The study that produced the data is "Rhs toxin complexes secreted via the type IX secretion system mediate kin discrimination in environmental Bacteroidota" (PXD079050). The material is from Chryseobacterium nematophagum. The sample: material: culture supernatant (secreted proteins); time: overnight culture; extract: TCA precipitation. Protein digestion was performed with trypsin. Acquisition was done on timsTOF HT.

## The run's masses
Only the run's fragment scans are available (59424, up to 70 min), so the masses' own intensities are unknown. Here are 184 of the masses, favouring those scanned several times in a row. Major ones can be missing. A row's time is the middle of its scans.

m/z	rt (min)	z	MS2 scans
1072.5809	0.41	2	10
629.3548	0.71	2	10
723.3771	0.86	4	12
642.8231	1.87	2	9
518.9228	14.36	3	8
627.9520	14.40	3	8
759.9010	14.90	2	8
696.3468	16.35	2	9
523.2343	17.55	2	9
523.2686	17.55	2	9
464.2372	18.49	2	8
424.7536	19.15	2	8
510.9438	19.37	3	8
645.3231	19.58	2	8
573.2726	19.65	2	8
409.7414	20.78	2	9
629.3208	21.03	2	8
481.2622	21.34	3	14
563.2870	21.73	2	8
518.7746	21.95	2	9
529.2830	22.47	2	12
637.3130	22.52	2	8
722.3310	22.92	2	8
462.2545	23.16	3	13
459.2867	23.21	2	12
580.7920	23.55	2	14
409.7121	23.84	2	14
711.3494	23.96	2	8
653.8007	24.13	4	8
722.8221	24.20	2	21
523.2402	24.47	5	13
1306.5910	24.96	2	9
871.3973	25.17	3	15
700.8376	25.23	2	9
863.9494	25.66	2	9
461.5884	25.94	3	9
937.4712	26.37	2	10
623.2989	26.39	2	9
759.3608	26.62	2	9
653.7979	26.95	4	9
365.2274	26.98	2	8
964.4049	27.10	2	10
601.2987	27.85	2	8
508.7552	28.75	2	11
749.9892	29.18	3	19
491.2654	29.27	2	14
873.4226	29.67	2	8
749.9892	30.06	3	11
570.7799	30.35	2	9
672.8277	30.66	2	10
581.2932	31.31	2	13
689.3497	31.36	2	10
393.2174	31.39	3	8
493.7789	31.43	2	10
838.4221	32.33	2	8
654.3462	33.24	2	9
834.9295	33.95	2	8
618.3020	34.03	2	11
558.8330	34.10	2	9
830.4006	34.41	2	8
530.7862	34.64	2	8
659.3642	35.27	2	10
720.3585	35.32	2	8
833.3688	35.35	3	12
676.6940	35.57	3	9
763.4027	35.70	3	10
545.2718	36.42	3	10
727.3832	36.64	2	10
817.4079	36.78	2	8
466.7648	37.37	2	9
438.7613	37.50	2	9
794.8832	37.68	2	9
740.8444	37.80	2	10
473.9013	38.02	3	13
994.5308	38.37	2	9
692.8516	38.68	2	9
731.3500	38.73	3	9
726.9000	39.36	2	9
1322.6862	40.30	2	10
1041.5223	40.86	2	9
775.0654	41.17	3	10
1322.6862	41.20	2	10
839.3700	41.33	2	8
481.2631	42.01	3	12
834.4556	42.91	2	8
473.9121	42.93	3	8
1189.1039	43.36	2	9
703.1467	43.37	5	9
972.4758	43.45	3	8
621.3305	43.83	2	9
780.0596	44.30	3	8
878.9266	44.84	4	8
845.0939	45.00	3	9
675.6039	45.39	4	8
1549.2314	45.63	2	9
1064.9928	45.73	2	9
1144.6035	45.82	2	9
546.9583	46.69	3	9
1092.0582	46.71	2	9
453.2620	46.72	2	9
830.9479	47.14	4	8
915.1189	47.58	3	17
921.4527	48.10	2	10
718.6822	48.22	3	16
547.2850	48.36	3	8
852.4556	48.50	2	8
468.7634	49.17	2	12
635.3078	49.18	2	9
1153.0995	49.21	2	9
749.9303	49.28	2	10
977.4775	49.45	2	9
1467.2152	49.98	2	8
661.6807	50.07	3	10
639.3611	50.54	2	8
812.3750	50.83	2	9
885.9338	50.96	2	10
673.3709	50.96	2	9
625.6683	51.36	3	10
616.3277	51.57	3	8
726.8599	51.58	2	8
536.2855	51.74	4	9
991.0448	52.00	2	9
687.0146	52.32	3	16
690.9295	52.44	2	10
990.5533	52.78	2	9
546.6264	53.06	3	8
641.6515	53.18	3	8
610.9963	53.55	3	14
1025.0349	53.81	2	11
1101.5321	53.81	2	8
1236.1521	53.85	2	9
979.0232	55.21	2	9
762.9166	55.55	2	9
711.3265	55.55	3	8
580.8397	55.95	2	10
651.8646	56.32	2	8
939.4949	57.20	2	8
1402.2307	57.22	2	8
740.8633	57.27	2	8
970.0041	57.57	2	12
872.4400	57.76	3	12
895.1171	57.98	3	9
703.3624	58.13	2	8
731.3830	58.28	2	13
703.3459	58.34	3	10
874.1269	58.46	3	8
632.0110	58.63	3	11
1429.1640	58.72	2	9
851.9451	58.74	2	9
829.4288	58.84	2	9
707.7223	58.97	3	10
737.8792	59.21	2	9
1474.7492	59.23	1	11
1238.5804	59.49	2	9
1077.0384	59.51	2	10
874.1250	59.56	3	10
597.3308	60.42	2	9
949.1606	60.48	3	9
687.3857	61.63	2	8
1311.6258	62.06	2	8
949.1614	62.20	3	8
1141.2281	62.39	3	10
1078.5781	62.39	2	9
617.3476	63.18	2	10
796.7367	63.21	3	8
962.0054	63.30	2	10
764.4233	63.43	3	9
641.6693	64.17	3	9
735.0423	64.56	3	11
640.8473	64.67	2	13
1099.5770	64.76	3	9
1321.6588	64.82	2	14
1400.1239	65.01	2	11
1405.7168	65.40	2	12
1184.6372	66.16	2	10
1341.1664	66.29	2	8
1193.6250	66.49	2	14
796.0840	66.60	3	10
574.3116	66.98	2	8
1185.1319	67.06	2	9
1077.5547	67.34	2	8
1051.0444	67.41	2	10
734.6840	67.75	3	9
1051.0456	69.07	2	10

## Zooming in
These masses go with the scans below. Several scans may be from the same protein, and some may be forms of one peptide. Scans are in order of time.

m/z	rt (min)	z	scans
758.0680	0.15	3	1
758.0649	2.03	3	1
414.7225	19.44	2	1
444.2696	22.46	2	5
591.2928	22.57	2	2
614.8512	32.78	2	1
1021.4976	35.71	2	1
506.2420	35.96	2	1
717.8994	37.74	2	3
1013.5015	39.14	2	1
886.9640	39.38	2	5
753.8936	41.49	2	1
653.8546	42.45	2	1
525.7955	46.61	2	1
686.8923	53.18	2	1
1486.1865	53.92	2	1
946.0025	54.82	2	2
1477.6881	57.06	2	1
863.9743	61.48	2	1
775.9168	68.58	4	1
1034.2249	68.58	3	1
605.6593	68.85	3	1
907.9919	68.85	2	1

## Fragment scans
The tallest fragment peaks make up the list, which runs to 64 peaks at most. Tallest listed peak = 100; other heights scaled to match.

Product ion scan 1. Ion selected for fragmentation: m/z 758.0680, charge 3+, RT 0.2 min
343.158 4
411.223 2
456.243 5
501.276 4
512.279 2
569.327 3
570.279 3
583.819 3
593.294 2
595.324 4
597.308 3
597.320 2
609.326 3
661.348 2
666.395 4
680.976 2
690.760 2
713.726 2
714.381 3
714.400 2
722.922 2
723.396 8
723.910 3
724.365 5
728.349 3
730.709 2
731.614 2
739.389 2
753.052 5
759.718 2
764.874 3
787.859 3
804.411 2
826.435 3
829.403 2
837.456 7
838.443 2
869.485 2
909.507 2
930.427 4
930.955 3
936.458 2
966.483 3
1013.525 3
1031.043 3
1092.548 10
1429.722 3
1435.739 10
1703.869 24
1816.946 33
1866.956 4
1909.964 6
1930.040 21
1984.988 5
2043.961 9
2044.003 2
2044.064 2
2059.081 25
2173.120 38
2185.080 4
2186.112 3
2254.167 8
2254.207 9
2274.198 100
Fragment assignments:
- y5, 595.324
- y6 +E, 724.365
- y7 +I, 837.456
- y8 +E, 966.483
- y12^2+, 723.396
- y14 +EE, 1703.869
- y15 +I, 1816.946
- y16 +L, 1930.040
- y17 +E, 2059.081
- y18 +N, 2173.120
- b3 +VNE, 343.158
- b4 +L, 456.243
- b5 +I, 569.327
- b10^2+, 597.308
- b12 +IE, 1435.739
- y12-H2O^2+, 714.381
Possible identities:
  VNELIEEKTHIEIEMGFIK, 0.99
From: Uncharacterized protein (D1632_15055, A0A3M7LBP4)

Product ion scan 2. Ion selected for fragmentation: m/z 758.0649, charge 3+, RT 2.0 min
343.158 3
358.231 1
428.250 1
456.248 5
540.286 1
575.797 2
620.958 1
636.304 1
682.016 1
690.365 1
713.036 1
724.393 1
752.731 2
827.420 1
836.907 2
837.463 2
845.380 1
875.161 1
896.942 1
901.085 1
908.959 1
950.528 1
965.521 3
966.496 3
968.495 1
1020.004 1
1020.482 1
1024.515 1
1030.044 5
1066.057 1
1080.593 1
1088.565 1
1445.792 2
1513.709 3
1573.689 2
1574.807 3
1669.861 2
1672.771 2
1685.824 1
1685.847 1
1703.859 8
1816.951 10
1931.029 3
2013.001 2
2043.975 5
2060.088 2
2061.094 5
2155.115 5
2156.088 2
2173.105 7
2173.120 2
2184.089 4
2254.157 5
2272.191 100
Same precursor as scan 1, but 2 min later. The peaks in common include that scan's b3, b4, y7, y8, y14, y15 and y18.
Fragment assignments:
- y7, 837.463
- y8 +E, 966.496
- y9^2+ +I, 540.286
- y12 +KTH, 1445.792
- y13 +E, 1574.807
- y14 +E, 1703.859
- y15 +I, 1816.951
- y16^2+ +L, 965.521
- y17^2+ +E, 1030.044
- y18 +N, 2173.120
- b3 +VNE, 343.158
- b4 +L, 456.248
- b7 +IEE, 827.420
- b17, 2013.001
- y14-H2O, 1685.847
- y18-H2O, 2155.115
- y18-NH3, 2156.088
- a4, 428.250
- p, 2272.191
Possible identities:
  VNELIEEKTHIEIEMGFIK, 0.99
From: Uncharacterized protein (D1632_15055, A0A3M7LBP4)

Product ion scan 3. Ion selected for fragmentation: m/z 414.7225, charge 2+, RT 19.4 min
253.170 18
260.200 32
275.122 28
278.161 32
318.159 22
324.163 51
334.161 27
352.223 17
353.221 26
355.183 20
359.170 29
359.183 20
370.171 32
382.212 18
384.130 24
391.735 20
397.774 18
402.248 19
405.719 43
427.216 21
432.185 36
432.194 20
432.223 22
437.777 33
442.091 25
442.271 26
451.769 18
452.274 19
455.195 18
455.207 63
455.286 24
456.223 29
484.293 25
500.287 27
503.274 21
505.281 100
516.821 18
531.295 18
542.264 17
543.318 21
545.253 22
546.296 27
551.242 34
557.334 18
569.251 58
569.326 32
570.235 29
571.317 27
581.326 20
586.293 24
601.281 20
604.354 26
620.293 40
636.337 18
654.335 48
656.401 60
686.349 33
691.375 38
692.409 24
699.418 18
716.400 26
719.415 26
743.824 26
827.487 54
Fragment assignments:
- y2 +IK, 260.200
- y4 +MN, 505.281
- y5 +V, 604.354
- y6 +S, 691.375
- b3 +HSV, 324.163
- b4 +M, 455.207
- b5 +N, 569.251
- b5-H2O, 551.242
- a4, 427.216
- p-H2O^2+, 405.719
- SVMN internal, 432.194
Possible identities:
  HSVMNIK, 0.99
From: Uncharacterized protein (D1632_12495, A0A3M7L8U1)

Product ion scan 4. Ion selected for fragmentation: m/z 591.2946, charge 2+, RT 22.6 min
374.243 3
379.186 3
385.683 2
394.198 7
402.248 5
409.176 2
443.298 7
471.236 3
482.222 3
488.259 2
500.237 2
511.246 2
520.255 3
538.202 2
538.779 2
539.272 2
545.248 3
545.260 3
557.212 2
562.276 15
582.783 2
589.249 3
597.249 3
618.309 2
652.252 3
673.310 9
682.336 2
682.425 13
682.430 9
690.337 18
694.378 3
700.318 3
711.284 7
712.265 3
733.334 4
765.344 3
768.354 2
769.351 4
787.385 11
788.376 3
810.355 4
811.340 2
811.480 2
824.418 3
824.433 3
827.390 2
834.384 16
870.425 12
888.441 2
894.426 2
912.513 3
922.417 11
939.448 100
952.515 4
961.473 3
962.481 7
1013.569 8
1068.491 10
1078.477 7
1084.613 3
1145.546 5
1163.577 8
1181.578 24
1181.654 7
Fragment assignments: none made
Possible identities: no reliable match

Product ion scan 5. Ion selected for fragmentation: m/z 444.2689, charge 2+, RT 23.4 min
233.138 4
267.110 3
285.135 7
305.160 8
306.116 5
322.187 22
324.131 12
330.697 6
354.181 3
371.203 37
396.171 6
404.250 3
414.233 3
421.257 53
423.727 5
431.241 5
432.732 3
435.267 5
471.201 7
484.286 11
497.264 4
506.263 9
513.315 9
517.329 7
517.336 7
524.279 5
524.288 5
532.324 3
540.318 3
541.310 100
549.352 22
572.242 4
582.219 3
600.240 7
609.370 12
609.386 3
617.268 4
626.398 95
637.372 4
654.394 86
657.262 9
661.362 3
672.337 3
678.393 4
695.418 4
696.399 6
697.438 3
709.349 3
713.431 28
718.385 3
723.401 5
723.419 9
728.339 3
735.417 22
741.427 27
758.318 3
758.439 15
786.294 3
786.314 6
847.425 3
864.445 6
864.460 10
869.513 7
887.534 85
Fragment assignments:
- y4, 404.250
- y5 +I, 517.336
- b3 +RVD, 371.203
- b4 +I, 484.286
- b5 +G, 541.310
- b6 +L, 654.394
- b7 +S, 741.427
- b3-NH3, 354.181
- b5-NH3, 524.279
- b6-NH3, 637.372
- b7-H2O, 723.419
- a5, 513.315
- a6, 626.398
- a7, 713.431
- p-H2O^2+, 435.267
- p, 887.534
Possible identities:
  RVDIGLSK, 0.99
From: TonB-dependent receptor (D1631_11300, A0A3M7TKK6)

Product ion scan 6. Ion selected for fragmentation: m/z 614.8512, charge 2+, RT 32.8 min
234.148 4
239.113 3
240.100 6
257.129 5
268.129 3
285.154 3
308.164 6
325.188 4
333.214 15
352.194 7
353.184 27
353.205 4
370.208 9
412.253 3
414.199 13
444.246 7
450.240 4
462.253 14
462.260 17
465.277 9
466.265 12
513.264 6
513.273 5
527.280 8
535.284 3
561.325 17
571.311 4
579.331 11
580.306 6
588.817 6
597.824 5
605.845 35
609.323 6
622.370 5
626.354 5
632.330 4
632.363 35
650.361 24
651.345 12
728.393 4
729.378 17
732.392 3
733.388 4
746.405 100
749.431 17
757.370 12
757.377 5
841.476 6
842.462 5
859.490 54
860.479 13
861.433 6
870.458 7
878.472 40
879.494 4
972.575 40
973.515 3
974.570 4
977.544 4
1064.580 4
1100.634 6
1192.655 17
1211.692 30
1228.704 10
Fragment assignments:
- y2 +SK, 234.148
- y3 +V, 333.214
- y4 +E, 462.253
- y5 +V, 561.325
- y6 +A, 632.363
- y7 +N, 746.405
- y8 +I, 859.490
- y9 +L, 972.575
- y10 +Q, 1100.634
- b3 +QQL, 370.208
- y4-H2O, 444.246
- y7-H2O, 728.393
- y7-NH3, 729.378
- y8-H2O, 841.476
- y8-NH3, 842.462
- b2-H2O, 239.113
- b2-NH3, 240.100
- b3-NH3, 353.184
- b4-NH3, 466.265
- b5-H2O, 579.331
- b5-NH3, 580.306
- b6-H2O, 650.361
- b6-NH3, 651.345
- b7-H2O, 749.431
- b8-H2O, 878.472
- b9-H2O, 977.544
- b10-H2O, 1064.580
- p-H2O^2+, 605.845
- NAV internal, 285.154
- NAVE internal, 414.199
Possible identities:
  QQLINAVEVSK, 0.99
From: TolC family protein (D1632_12130, A0A3M7L6L6)

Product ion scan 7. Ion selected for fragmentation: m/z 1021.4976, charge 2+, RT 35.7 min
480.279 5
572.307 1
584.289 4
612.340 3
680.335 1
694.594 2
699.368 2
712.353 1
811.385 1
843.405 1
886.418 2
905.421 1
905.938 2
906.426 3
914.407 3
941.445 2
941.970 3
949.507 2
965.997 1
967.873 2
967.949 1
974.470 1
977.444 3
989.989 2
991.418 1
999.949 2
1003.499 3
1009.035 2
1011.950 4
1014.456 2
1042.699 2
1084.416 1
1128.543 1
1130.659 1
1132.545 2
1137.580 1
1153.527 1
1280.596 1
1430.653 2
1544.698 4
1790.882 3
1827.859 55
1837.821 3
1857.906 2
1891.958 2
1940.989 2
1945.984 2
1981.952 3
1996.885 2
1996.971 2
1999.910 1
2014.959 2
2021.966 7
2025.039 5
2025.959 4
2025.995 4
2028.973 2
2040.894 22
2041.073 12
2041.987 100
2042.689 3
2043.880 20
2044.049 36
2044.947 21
Fragment assignments:
- y4, 584.289
- y5 +Q, 712.353
- y7 +SS, 886.418
- y9 +EL, 1128.543
- y12 +SNT, 1430.653
- y13 +N, 1544.698
- y16 +PSV, 1827.859
- b6, 612.340
- b7 +S, 699.368
- y16-H2O^2+, 905.421
- y16-NH3^2+, 905.938
- b5-H2O, 480.279
- p, 2041.987
Possible identities:
  TLPSVNSNTELSSQYM(+15.99)VR, 0.90
From: TonB-dependent receptor (D1631_11300, A0A3M7TKK6)

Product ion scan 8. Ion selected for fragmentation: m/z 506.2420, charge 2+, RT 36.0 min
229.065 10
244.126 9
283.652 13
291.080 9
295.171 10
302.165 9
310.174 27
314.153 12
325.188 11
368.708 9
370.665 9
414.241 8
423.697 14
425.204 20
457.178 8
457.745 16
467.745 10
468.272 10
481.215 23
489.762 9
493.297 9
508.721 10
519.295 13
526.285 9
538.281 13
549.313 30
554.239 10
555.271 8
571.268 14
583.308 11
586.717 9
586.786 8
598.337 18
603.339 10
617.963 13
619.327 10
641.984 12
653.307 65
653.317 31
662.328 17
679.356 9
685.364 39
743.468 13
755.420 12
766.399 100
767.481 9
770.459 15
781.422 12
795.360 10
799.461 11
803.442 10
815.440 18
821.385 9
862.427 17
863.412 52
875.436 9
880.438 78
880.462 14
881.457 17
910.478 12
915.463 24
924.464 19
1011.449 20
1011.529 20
Fragment assignments:
- y2 +YK, 310.174
- y3 +D, 425.204
- y4 +L, 538.281
- y5 +D, 653.317
- y6 +L, 766.399
- y7 +N, 880.438
- y7-H2O, 862.427
- y7-NH3, 863.412
- b2-NH3, 229.065
- b4-NH3, 457.178
Possible identities:
  MNLDLDYK, 0.99
From: TolC family protein (D1632_12130, A0A3M7L6L6)

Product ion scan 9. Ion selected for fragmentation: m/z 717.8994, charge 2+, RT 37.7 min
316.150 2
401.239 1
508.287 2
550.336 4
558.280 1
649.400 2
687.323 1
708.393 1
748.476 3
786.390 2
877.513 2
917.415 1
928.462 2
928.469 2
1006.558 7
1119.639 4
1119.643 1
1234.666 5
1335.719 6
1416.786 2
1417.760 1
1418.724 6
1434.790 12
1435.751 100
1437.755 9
Fragment assignments:
- y4, 550.336
- y5 +V, 649.400
- y6 +V, 748.476
- y7 +E, 877.513
- y8 +E, 1006.558
- y9 +I, 1119.639
- y10 +D, 1234.666
- y11 +T, 1335.719
- b3 +VTD, 316.150
- b5 +IE, 558.280
- b6 +E, 687.323
- b7 +V, 786.390
- p, 1434.790
Possible identities:
  VTDIEEVVFQKK, 0.99
From: TonB-dependent receptor (D1631_11300, A0A3M7TKK6)

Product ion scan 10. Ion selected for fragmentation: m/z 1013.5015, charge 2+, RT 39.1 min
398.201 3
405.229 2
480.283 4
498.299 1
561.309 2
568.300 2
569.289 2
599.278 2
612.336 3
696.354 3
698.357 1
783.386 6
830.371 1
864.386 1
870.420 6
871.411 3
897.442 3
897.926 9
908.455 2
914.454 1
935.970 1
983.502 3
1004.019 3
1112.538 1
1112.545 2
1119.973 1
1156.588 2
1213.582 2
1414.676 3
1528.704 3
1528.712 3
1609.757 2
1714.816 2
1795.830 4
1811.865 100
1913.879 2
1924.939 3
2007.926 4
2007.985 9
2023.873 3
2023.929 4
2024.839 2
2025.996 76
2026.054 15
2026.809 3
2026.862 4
Against scan 7, the neutral mass is about 15.99 Da lighter. The peaks in common include that scan's b6. Shifted by that mass: scan 7's y4 to 568.300, y5 to 696.354, y7 to 870.420, y9 to 1112.538, y12 to 1414.676.
Fragment assignments:
- y3 +MVR, 405.229
- y4 +Y, 568.300
- y5 +Q, 696.354
- y6 +S, 783.386
- y7 +S, 870.420
- y8 +L, 983.502
- y9 +E, 1112.538
- y10 +T, 1213.582
- y12 +SN, 1414.676
- y13 +N, 1528.704
- y15 +SV, 1714.816
- y16 +P, 1811.865
- y17 +L, 1924.939
- b5, 498.299
- b6 +N, 612.336
- b9 +SNT, 914.454
- b11 +EL, 1156.588
- y14-H2O, 1609.757
- y16-NH3^2+, 897.926
- b5-H2O, 480.283
- b9-NH3, 897.442
- p, 2025.996
- PSVNSN internal, 599.278
Possible identities:
  TLPSVNSNTELSSQYMVR, 0.99
From: TonB-dependent receptor (D1631_11300, A0A3M7TKK6)

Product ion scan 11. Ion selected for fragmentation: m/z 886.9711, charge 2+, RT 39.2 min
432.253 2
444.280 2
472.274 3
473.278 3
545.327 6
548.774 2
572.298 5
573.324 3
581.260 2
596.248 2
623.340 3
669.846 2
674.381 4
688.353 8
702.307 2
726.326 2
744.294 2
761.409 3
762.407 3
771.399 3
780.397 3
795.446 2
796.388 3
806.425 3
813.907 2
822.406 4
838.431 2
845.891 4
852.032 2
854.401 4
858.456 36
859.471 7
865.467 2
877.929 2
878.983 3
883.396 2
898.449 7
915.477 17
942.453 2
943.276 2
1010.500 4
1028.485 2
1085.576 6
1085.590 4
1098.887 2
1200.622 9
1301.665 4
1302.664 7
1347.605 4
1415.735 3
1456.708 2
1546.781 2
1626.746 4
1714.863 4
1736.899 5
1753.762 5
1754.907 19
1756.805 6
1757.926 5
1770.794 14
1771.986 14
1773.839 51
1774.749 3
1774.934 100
Fragment assignments:
- y4, 432.253
- y5 +I, 545.327
- y6 +E, 674.381
- y7 +S, 761.409
- y8 +P, 858.456
- y10 +NI, 1085.590
- y11 +D, 1200.622
- y12 +T, 1301.665
- b4, 472.274
- b5 +T, 573.324
- b6 +D, 688.353
- b8 +NI, 915.477
- b13, 1456.708
- b15^2+ +GL, 813.907
- b8-NH3, 898.449
- a4, 444.280
Possible identities:
  KTELTDNIPSEIDGLK, 0.99
From: Uncharacterized protein (D1632_12495, A0A3M7L8U1)

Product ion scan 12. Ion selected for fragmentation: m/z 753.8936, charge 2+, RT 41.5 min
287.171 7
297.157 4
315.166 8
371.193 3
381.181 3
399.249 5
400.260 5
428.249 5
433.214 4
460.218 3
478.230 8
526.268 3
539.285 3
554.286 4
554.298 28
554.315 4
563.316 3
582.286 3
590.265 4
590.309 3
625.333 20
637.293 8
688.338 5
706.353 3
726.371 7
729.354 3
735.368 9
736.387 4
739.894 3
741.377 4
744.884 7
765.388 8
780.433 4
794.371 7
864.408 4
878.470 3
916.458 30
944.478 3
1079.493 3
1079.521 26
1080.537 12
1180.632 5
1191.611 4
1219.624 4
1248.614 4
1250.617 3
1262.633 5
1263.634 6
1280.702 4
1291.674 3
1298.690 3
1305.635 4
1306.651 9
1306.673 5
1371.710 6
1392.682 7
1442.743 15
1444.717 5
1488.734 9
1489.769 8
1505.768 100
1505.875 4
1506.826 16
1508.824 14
Fragment assignments:
- y4, 554.298
- y5 +A, 625.333
- y7 +YQ, 916.458
- y8 +Y, 1079.521
- y11 +GGI, 1306.651
- b4, 315.166
- b5 +I, 428.249
- y12-H2O^2+, 688.338
- b4-H2O, 297.157
- a4, 287.171
- p-H2O^2+, 744.884
- YQAP internal, 460.218
Possible identities:
  LSGGIYYQAPFYK, 0.99
From: TonB-dependent receptor (D1631_11300, A0A3M7TKK6)

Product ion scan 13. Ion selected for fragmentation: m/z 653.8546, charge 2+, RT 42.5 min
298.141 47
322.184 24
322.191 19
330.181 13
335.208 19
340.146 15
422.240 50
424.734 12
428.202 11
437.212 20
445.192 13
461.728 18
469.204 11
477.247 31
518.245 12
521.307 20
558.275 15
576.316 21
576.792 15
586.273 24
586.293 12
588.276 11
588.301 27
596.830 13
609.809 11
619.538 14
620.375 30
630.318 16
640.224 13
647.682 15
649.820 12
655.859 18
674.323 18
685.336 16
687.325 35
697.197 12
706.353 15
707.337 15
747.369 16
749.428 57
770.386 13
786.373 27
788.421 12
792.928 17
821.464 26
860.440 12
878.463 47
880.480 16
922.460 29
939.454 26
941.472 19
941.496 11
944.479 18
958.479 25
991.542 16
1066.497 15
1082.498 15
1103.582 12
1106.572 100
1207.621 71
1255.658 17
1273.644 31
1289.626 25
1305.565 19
Compared with scan 9, the neutral mass is about 128.09 Da lighter. Recurring here: scan 9's b5 and b6. Moved by the same mass: that scan's y4 to 422.240 (y3 here), y5 to 521.307 (y4 here), y6 to 620.375 (y5 here), y7 to 749.428 (y6 here), y8 to 878.463 (y7 here).
Fragment assignments:
- y3 +FQK, 422.240
- y4 +V, 521.307
- y5 +V, 620.375
- y6 +E, 749.428
- y7 +E, 878.463
- y8 +I, 991.542
- y9 +D, 1106.572
- y10 +T, 1207.621
- b5, 558.275
- b6 +E, 687.325
- y7-H2O, 860.440
- b3-H2O, 298.141
Possible identities:
  VTDIEEVVFQK, 0.99
From: TonB-dependent receptor (D1631_11300, A0A3M7TKK6)

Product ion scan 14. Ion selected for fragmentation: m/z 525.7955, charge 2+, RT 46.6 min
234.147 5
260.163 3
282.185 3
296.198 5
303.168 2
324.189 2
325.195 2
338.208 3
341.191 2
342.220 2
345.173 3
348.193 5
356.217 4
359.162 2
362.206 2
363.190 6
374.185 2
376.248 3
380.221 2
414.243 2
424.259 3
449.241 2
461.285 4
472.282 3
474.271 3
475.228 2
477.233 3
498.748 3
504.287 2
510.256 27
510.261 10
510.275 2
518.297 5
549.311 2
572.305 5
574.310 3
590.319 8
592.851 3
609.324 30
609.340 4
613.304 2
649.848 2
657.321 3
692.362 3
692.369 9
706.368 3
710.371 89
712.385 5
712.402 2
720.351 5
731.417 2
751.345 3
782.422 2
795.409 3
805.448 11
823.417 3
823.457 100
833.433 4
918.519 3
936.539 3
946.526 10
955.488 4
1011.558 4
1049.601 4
Fragment assignments:
- y2 +SK, 234.147
- y3 +E, 363.190
- y4 +F, 510.256
- y5 +V, 609.324
- y6 +T, 710.371
- y7 +L, 823.457
- y8 +L, 936.539
- y3-H2O, 345.173
- y6-H2O, 692.362
- y7-H2O, 805.448
- y8-H2O, 918.519
- b3-NH3, 324.189
- b4-H2O, 424.259
- TVF internal, 348.193
- TVFE internal, 477.233
Possible identities:
  NLLTVFESK, 0.99
From: Uncharacterized protein (D1632_12495, A0A3M7L8U1)

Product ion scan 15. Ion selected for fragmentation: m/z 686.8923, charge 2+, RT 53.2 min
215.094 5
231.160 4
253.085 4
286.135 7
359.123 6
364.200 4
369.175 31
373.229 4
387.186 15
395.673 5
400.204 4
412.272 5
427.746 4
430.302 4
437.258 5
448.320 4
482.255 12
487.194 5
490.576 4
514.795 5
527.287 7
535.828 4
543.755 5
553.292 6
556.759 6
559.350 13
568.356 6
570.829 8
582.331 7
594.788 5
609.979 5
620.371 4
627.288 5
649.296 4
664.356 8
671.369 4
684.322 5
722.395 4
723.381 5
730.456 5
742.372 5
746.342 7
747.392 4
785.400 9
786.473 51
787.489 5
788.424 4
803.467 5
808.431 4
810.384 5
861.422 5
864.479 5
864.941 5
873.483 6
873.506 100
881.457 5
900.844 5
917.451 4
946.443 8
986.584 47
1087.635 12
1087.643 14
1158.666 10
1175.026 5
Fragment assignments:
- y4, 430.302
- y5 +E, 559.350
- y8 +GGI, 786.473
- y9 +S, 873.506
- y9^2+, 437.258
- y10 +I, 986.584
- y11 +T, 1087.635
- y12 +A, 1158.666
- b3 +DVA, 286.135
- b4 +T, 387.186
- y12-H2O^2+, 570.829
- y13-H2O^2+, 620.371
- b4-H2O, 369.175
- b5-H2O, 482.255
Possible identities:
  DVATISGGIEGLLK, 0.99
From: TonB-dependent receptor (D1631_11300, A0A3M7TKK6)

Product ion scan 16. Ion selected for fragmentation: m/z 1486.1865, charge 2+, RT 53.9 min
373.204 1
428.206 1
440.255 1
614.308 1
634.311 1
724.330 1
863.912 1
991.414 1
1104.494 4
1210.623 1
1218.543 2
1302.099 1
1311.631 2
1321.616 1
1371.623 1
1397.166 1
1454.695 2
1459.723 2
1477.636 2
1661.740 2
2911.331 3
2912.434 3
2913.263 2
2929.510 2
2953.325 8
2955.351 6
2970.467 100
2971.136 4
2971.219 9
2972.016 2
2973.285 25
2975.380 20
Fragment assignments:
- y3 +EPK, 373.204
- y6 +GGF, 634.311
- y13, 1311.631
- y25^2+, 1321.616
- b9, 991.414
- b10 +I, 1104.494
- b11 +N, 1218.543
- p-NH3^2+, 1477.636
Possible identities:
  NSQQEGM(+15.99)SIINPDMVSAVN(+0.98)FSAGGFEPK, 0.70
  NSQQEGM(+15.99)SIINPDMVSAVNFSAGGFEPK with an M+1 precursor, 0.20
The 1 Da shift has two readings: isotope or deamidation.
From: TonB-dependent receptor (D1631_11300, A0A3M7TKK6)

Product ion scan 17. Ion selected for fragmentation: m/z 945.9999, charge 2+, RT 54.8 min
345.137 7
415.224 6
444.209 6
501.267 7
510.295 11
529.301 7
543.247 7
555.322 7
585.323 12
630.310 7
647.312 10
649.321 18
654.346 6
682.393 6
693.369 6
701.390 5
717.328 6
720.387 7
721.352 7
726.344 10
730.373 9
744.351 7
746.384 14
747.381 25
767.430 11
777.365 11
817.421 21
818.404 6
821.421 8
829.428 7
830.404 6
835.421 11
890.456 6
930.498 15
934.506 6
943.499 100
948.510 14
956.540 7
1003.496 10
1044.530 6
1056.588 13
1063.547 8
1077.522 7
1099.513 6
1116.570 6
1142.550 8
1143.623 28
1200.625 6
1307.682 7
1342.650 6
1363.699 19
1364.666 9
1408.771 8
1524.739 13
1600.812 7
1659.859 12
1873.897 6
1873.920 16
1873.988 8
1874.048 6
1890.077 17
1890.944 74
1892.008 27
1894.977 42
Fragment assignments:
- y6, 747.381
- y8 +PV, 943.499
- y9 +L, 1056.588
- y10 +S, 1143.623
- y12 +GY, 1363.699
- b4, 415.224
- b6 +IG, 585.323
- b8 +YS, 835.421
- b9 +L, 948.510
- y7-NH3, 829.428
- b5-H2O, 510.295
- b7-H2O, 730.373
- b8-H2O, 817.421
- b9-H2O, 930.498
Possible identities:
  LVDSIGYSLPVPVNDFR, 0.90
From: TonB-dependent receptor (D1631_11300, A0A3M7TKK6)

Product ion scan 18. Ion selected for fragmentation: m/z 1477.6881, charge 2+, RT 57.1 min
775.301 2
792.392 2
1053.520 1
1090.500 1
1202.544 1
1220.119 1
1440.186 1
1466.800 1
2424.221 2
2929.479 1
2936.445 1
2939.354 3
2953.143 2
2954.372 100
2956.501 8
Fragment assignments:
- y8, 792.392
- y10 +NF, 1053.520
- b7, 775.301
- b11, 1202.544
- p, 2954.372
Possible identities:
  NSQQEGMSIINPDMVSAVNFSAGGFEPK, 0.60
  something else, 0.40
From: TonB-dependent receptor (D1631_11300, A0A3M7TKK6), if the peptide is right

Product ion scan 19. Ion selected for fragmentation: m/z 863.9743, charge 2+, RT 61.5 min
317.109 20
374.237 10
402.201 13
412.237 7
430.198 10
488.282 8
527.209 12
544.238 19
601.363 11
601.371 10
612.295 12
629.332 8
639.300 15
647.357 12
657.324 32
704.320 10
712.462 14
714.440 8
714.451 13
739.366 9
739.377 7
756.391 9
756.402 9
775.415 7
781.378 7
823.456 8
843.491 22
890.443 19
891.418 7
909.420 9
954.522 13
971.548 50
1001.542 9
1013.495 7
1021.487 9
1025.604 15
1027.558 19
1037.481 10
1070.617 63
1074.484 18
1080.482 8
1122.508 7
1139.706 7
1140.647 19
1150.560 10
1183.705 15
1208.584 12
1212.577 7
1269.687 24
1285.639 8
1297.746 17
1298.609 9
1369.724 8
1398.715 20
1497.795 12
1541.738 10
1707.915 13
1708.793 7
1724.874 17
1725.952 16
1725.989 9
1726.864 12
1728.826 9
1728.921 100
Fragment assignments:
- y4, 374.237
- y5 +N, 488.282
- y6 +L, 601.363
- y7 +L, 714.451
- y8 +E, 843.491
- y9 +Q, 971.548
- y10 +V, 1070.617
- y11 +I, 1183.705
- y12 +N, 1297.746
- b3 +SND, 317.109
- b4 +I, 430.198
- b5 +N, 544.238
- b6 +I, 657.324
- b7 +V, 756.391
- b9 +QE, 1013.495
- y9-NH3, 954.522
- b5-NH3, 527.209
- b6-H2O, 639.300
- b7-NH3, 739.366
- a4, 402.201
Possible identities:
  SNDINIVQELLNAGVK, 0.99
From: Uncharacterized protein (D1632_12495, A0A3M7L8U1)

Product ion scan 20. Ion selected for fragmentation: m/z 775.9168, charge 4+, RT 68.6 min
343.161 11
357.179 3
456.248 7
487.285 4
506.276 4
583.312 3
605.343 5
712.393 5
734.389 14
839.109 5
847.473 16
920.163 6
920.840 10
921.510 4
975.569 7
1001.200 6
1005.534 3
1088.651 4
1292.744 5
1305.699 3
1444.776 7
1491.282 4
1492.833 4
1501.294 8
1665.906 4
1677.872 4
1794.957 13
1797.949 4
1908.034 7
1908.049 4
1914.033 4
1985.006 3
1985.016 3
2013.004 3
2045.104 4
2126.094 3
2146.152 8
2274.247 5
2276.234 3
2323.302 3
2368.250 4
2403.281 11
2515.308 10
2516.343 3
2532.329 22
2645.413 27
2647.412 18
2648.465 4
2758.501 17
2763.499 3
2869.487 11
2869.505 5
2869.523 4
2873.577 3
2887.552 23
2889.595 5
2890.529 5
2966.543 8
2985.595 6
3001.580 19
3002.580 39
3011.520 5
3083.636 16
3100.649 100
Against scan 1, this peptide measures about 828.46 Da heavier. The peaks in common include scan 1's b3 and b4. Moved by the same mass: scan 1's y7 to 1665.906 (y14 here), y8 to 1794.957 (y15 here), y14 to 2532.329 (y21 here), y15 to 2645.413 (y22 here), y16 to 2758.501 (y23 here).
Fragment assignments:
- y4, 506.276
- y5 +V, 605.343
- y6 +E, 734.389
- y7 +L, 847.473
- y8 +K, 975.569
- y9 +I, 1088.651
- y11 +GF, 1292.744
- y12^2+ +M, 712.393
- y14 +IE, 1665.906
- y15 +E, 1794.957
- y16 +I, 1908.034
- y17 +H, 2045.104
- y18 +T, 2146.152
- y19 +K, 2274.247
- y20 +E, 2403.281
- y21 +E, 2532.329
- y22 +I, 2645.413
- y23 +L, 2758.501
- y23^3+, 920.163
- y24 +E, 2887.552
- y25 +N, 3001.580
- y25^2+, 1501.294
- y25^3+, 1001.200
- b3 +VNE, 343.161
- b4 +L, 456.248
- b14, 1677.872
- b17 +MGF, 2013.004
- b18 +I, 2126.094
- y21-NH3, 2515.308
- y24-H2O, 2869.523
- a17, 1985.016
- p, 3100.649
- NEL internal, 357.179
- y25 M+1, 3002.580
Possible identities:
  VNELIEEKTHIEIEMGFIKLEVSMLR, 0.99
From: Uncharacterized protein (D1632_15055, A0A3M7LBP4)

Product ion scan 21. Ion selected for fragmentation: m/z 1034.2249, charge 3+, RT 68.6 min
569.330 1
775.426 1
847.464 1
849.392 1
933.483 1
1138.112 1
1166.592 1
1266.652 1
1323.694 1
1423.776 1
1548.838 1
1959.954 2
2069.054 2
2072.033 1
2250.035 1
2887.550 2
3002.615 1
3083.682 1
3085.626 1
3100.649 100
Against scan 1, the neutral mass is about 828.47 Da heavier. The peaks in common include scan 1's b5. Moved by the same mass: that scan's y5 to 1423.776 (y12 here), y17 to 2887.550 (y24 here).
Fragment assignments:
- y7, 847.464
- y12, 1423.776
- y21^2+, 1266.652
- y24 +ELI, 2887.550
- b5, 569.330
- b13, 1548.838
- b16^2+ +EMG, 933.483
- p, 3100.649
Possible identities:
  VNELIEEKTHIEIEMGFIKLEVSMLR, 0.60
  something else, 0.40
From: Uncharacterized protein (D1632_15055, A0A3M7LBP4), if the peptide is right

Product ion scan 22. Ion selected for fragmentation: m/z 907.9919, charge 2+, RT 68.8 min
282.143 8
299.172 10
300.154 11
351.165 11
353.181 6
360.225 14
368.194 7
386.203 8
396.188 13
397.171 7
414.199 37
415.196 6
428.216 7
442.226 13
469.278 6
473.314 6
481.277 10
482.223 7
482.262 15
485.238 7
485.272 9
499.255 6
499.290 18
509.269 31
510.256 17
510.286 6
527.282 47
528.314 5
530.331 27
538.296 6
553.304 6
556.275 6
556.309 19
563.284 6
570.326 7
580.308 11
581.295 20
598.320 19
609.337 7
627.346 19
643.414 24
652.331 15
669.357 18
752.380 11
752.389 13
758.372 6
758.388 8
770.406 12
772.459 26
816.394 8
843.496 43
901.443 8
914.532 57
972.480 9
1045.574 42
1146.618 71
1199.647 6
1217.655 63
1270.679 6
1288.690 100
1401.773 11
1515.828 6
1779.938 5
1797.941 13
Fragment assignments:
- y3 +NVK, 360.225
- y4 +L, 473.314
- y5 +G, 530.331
- y6 +L, 643.414
- y7 +E, 772.459
- y8 +A, 843.496
- y9 +A, 914.532
- y10 +M, 1045.574
- y11 +T, 1146.618
- y12 +A, 1217.655
- y12^2+, 609.337
- y13 +A, 1288.690
- y14 +I, 1401.773
- y15 +N, 1515.828
- b3 +EVA, 300.154
- b4 +N, 414.199
- b5 +I, 527.282
- b6 +A, 598.320
- b7 +A, 669.357
- b8 +T, 770.406
- b9 +M, 901.443
- b10 +A, 972.480
- y12-H2O, 1199.647
- y13-H2O, 1270.679
- b3-H2O, 282.143
- b4-H2O, 396.188
- b4-NH3, 397.171
- b5-H2O, 509.269
- b5-NH3, 510.256
- b6-H2O, 580.308
- b6-NH3, 581.295
- b7-NH3, 652.331
- b8-H2O, 752.389
- a4, 386.203
- a5, 499.290
- a6, 570.326
- ANI internal, 299.172
Possible identities:
  EVANIAATMAAELGLNVK, 0.99
From: Ribonuclease Y (rny, A0A3M7TES2)

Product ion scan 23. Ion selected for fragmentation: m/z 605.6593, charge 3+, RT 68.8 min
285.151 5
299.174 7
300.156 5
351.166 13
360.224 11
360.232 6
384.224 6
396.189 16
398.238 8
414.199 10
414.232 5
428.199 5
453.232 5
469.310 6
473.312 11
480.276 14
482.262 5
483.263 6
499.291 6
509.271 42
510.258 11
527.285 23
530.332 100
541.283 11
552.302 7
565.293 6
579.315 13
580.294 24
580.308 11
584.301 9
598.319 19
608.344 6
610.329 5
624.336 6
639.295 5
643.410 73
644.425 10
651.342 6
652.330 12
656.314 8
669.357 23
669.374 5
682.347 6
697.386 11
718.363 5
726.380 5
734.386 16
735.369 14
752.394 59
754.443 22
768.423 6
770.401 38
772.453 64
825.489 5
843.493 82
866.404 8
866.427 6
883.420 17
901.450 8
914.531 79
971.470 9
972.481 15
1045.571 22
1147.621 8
The same neutral mass as scan 22, at another charge and at about the same time. The peaks in common include that scan's y3, y4, y5, y6, y7, y8, y9 and y10.
Fragment assignments:
- y3 +NVK, 360.224
- y4 +L, 473.312
- y5 +G, 530.332
- y6 +L, 643.410
- y7 +E, 772.453
- y8 +A, 843.493
- y9 +A, 914.531
- y10 +M, 1045.571
- b3 +EVA, 300.156
- b4 +N, 414.199
- b5 +I, 527.285
- b6 +A, 598.319
- b7 +A, 669.357
- b8 +T, 770.401
- b9 +M, 901.450
- b10 +A, 972.481
- y7-H2O, 754.443
- y8-H2O, 825.489
- y11-NH3^2+, 565.293
- b4-H2O, 396.189
- b5-H2O, 509.271
- b5-NH3, 510.258
- b6-H2O, 580.308
- b7-H2O, 651.342
- b7-NH3, 652.330
- b8-H2O, 752.394
- a5, 499.291
- ANI internal, 299.174
- GLNV internal, 384.224
- VANI internal, 398.238
Possible identities:
  EVANIAATMAAELGLNVK, 0.99
From: Ribonuclease Y (rny, A0A3M7TES2)

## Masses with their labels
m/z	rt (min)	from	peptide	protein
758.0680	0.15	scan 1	VNELIEEKTHIEIEMGFIK	Uncharacterized protein (A0A3M7LBP4)
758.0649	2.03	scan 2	VNELIEEKTHIEIEMGFIK	Uncharacterized protein (A0A3M7LBP4)
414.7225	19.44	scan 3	HSVMNIK	Uncharacterized protein (A0A3M7L8U1)
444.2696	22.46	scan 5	RVDIGLSK	TonB-dependent receptor (A0A3M7TKK6)
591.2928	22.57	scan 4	unlabelled	-
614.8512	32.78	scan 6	QQLINAVEVSK	TolC family protein (A0A3M7L6L6)
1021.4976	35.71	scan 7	TLPSVNSNTELSSQYM(+15.99)VR	TonB-dependent receptor (A0A3M7TKK6)
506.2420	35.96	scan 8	MNLDLDYK	TolC family protein (A0A3M7L6L6)
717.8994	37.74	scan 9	VTDIEEVVFQKK	TonB-dependent receptor (A0A3M7TKK6)
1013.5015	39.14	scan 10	TLPSVNSNTELSSQYMVR	TonB-dependent receptor (A0A3M7TKK6)
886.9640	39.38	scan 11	KTELTDNIPSEIDGLK	Uncharacterized protein (A0A3M7L8U1)
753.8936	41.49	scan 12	LSGGIYYQAPFYK	TonB-dependent receptor (A0A3M7TKK6)
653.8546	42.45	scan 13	VTDIEEVVFQK	TonB-dependent receptor (A0A3M7TKK6)
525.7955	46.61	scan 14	NLLTVFESK	Uncharacterized protein (A0A3M7L8U1)
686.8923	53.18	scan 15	DVATISGGIEGLLK	TonB-dependent receptor (A0A3M7TKK6)
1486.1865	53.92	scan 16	NSQQEGM(+15.99)SIINPDMVSAVN(+0.98)FSAGGFEPK (uncertain)	TonB-dependent receptor (A0A3M7TKK6)
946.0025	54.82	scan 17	LVDSIGYSLPVPVNDFR	TonB-dependent receptor (A0A3M7TKK6)
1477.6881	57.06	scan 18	NSQQEGMSIINPDMVSAVNFSAGGFEPK (uncertain)	TonB-dependent receptor (A0A3M7TKK6), if the peptide is right
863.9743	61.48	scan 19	SNDINIVQELLNAGVK	Uncharacterized protein (A0A3M7L8U1)
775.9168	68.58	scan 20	VNELIEEKTHIEIEMGFIKLEVSMLR	Uncharacterized protein (A0A3M7LBP4)
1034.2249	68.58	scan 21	VNELIEEKTHIEIEMGFIKLEVSMLR (uncertain)	Uncharacterized protein (A0A3M7LBP4), if the peptide is right
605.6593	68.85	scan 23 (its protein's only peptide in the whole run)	EVANIAATMAAELGLNVK	rny (rests on one peptide)
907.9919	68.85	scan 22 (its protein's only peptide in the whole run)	EVANIAATMAAELGLNVK	rny (rests on one peptide)

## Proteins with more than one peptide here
- Scans 1, 2 and 20: 2 peptides of Uncharacterized protein (D1632_15055, A0A3M7LBP4). These scans cover residues 169-194 of its 224 residues. Scan 21 may belong here too.
- Scans 3, 11, 14 and 19: 4 peptides of Uncharacterized protein (D1632_12495, A0A3M7L8U1). These scans cover residues 31-46, 126-141, 199-207 and 281-287 of its 328 residues.
- Scans 5, 7, 9, 10, 12, 13, 15, 16 and 17: 8 peptides of TonB-dependent receptor (D1631_11300, A0A3M7TKK6). These scans cover residues 29-40, 60-91, 115-142, 382-398, 476-488 and 654-661 of its 731 residues. Scan 18 may belong here too.
- Scans 6 and 8: 2 peptides of TolC family protein (D1632_12130, A0A3M7L6L6). These scans cover residues 217-227 and 363-370 of its 455 residues.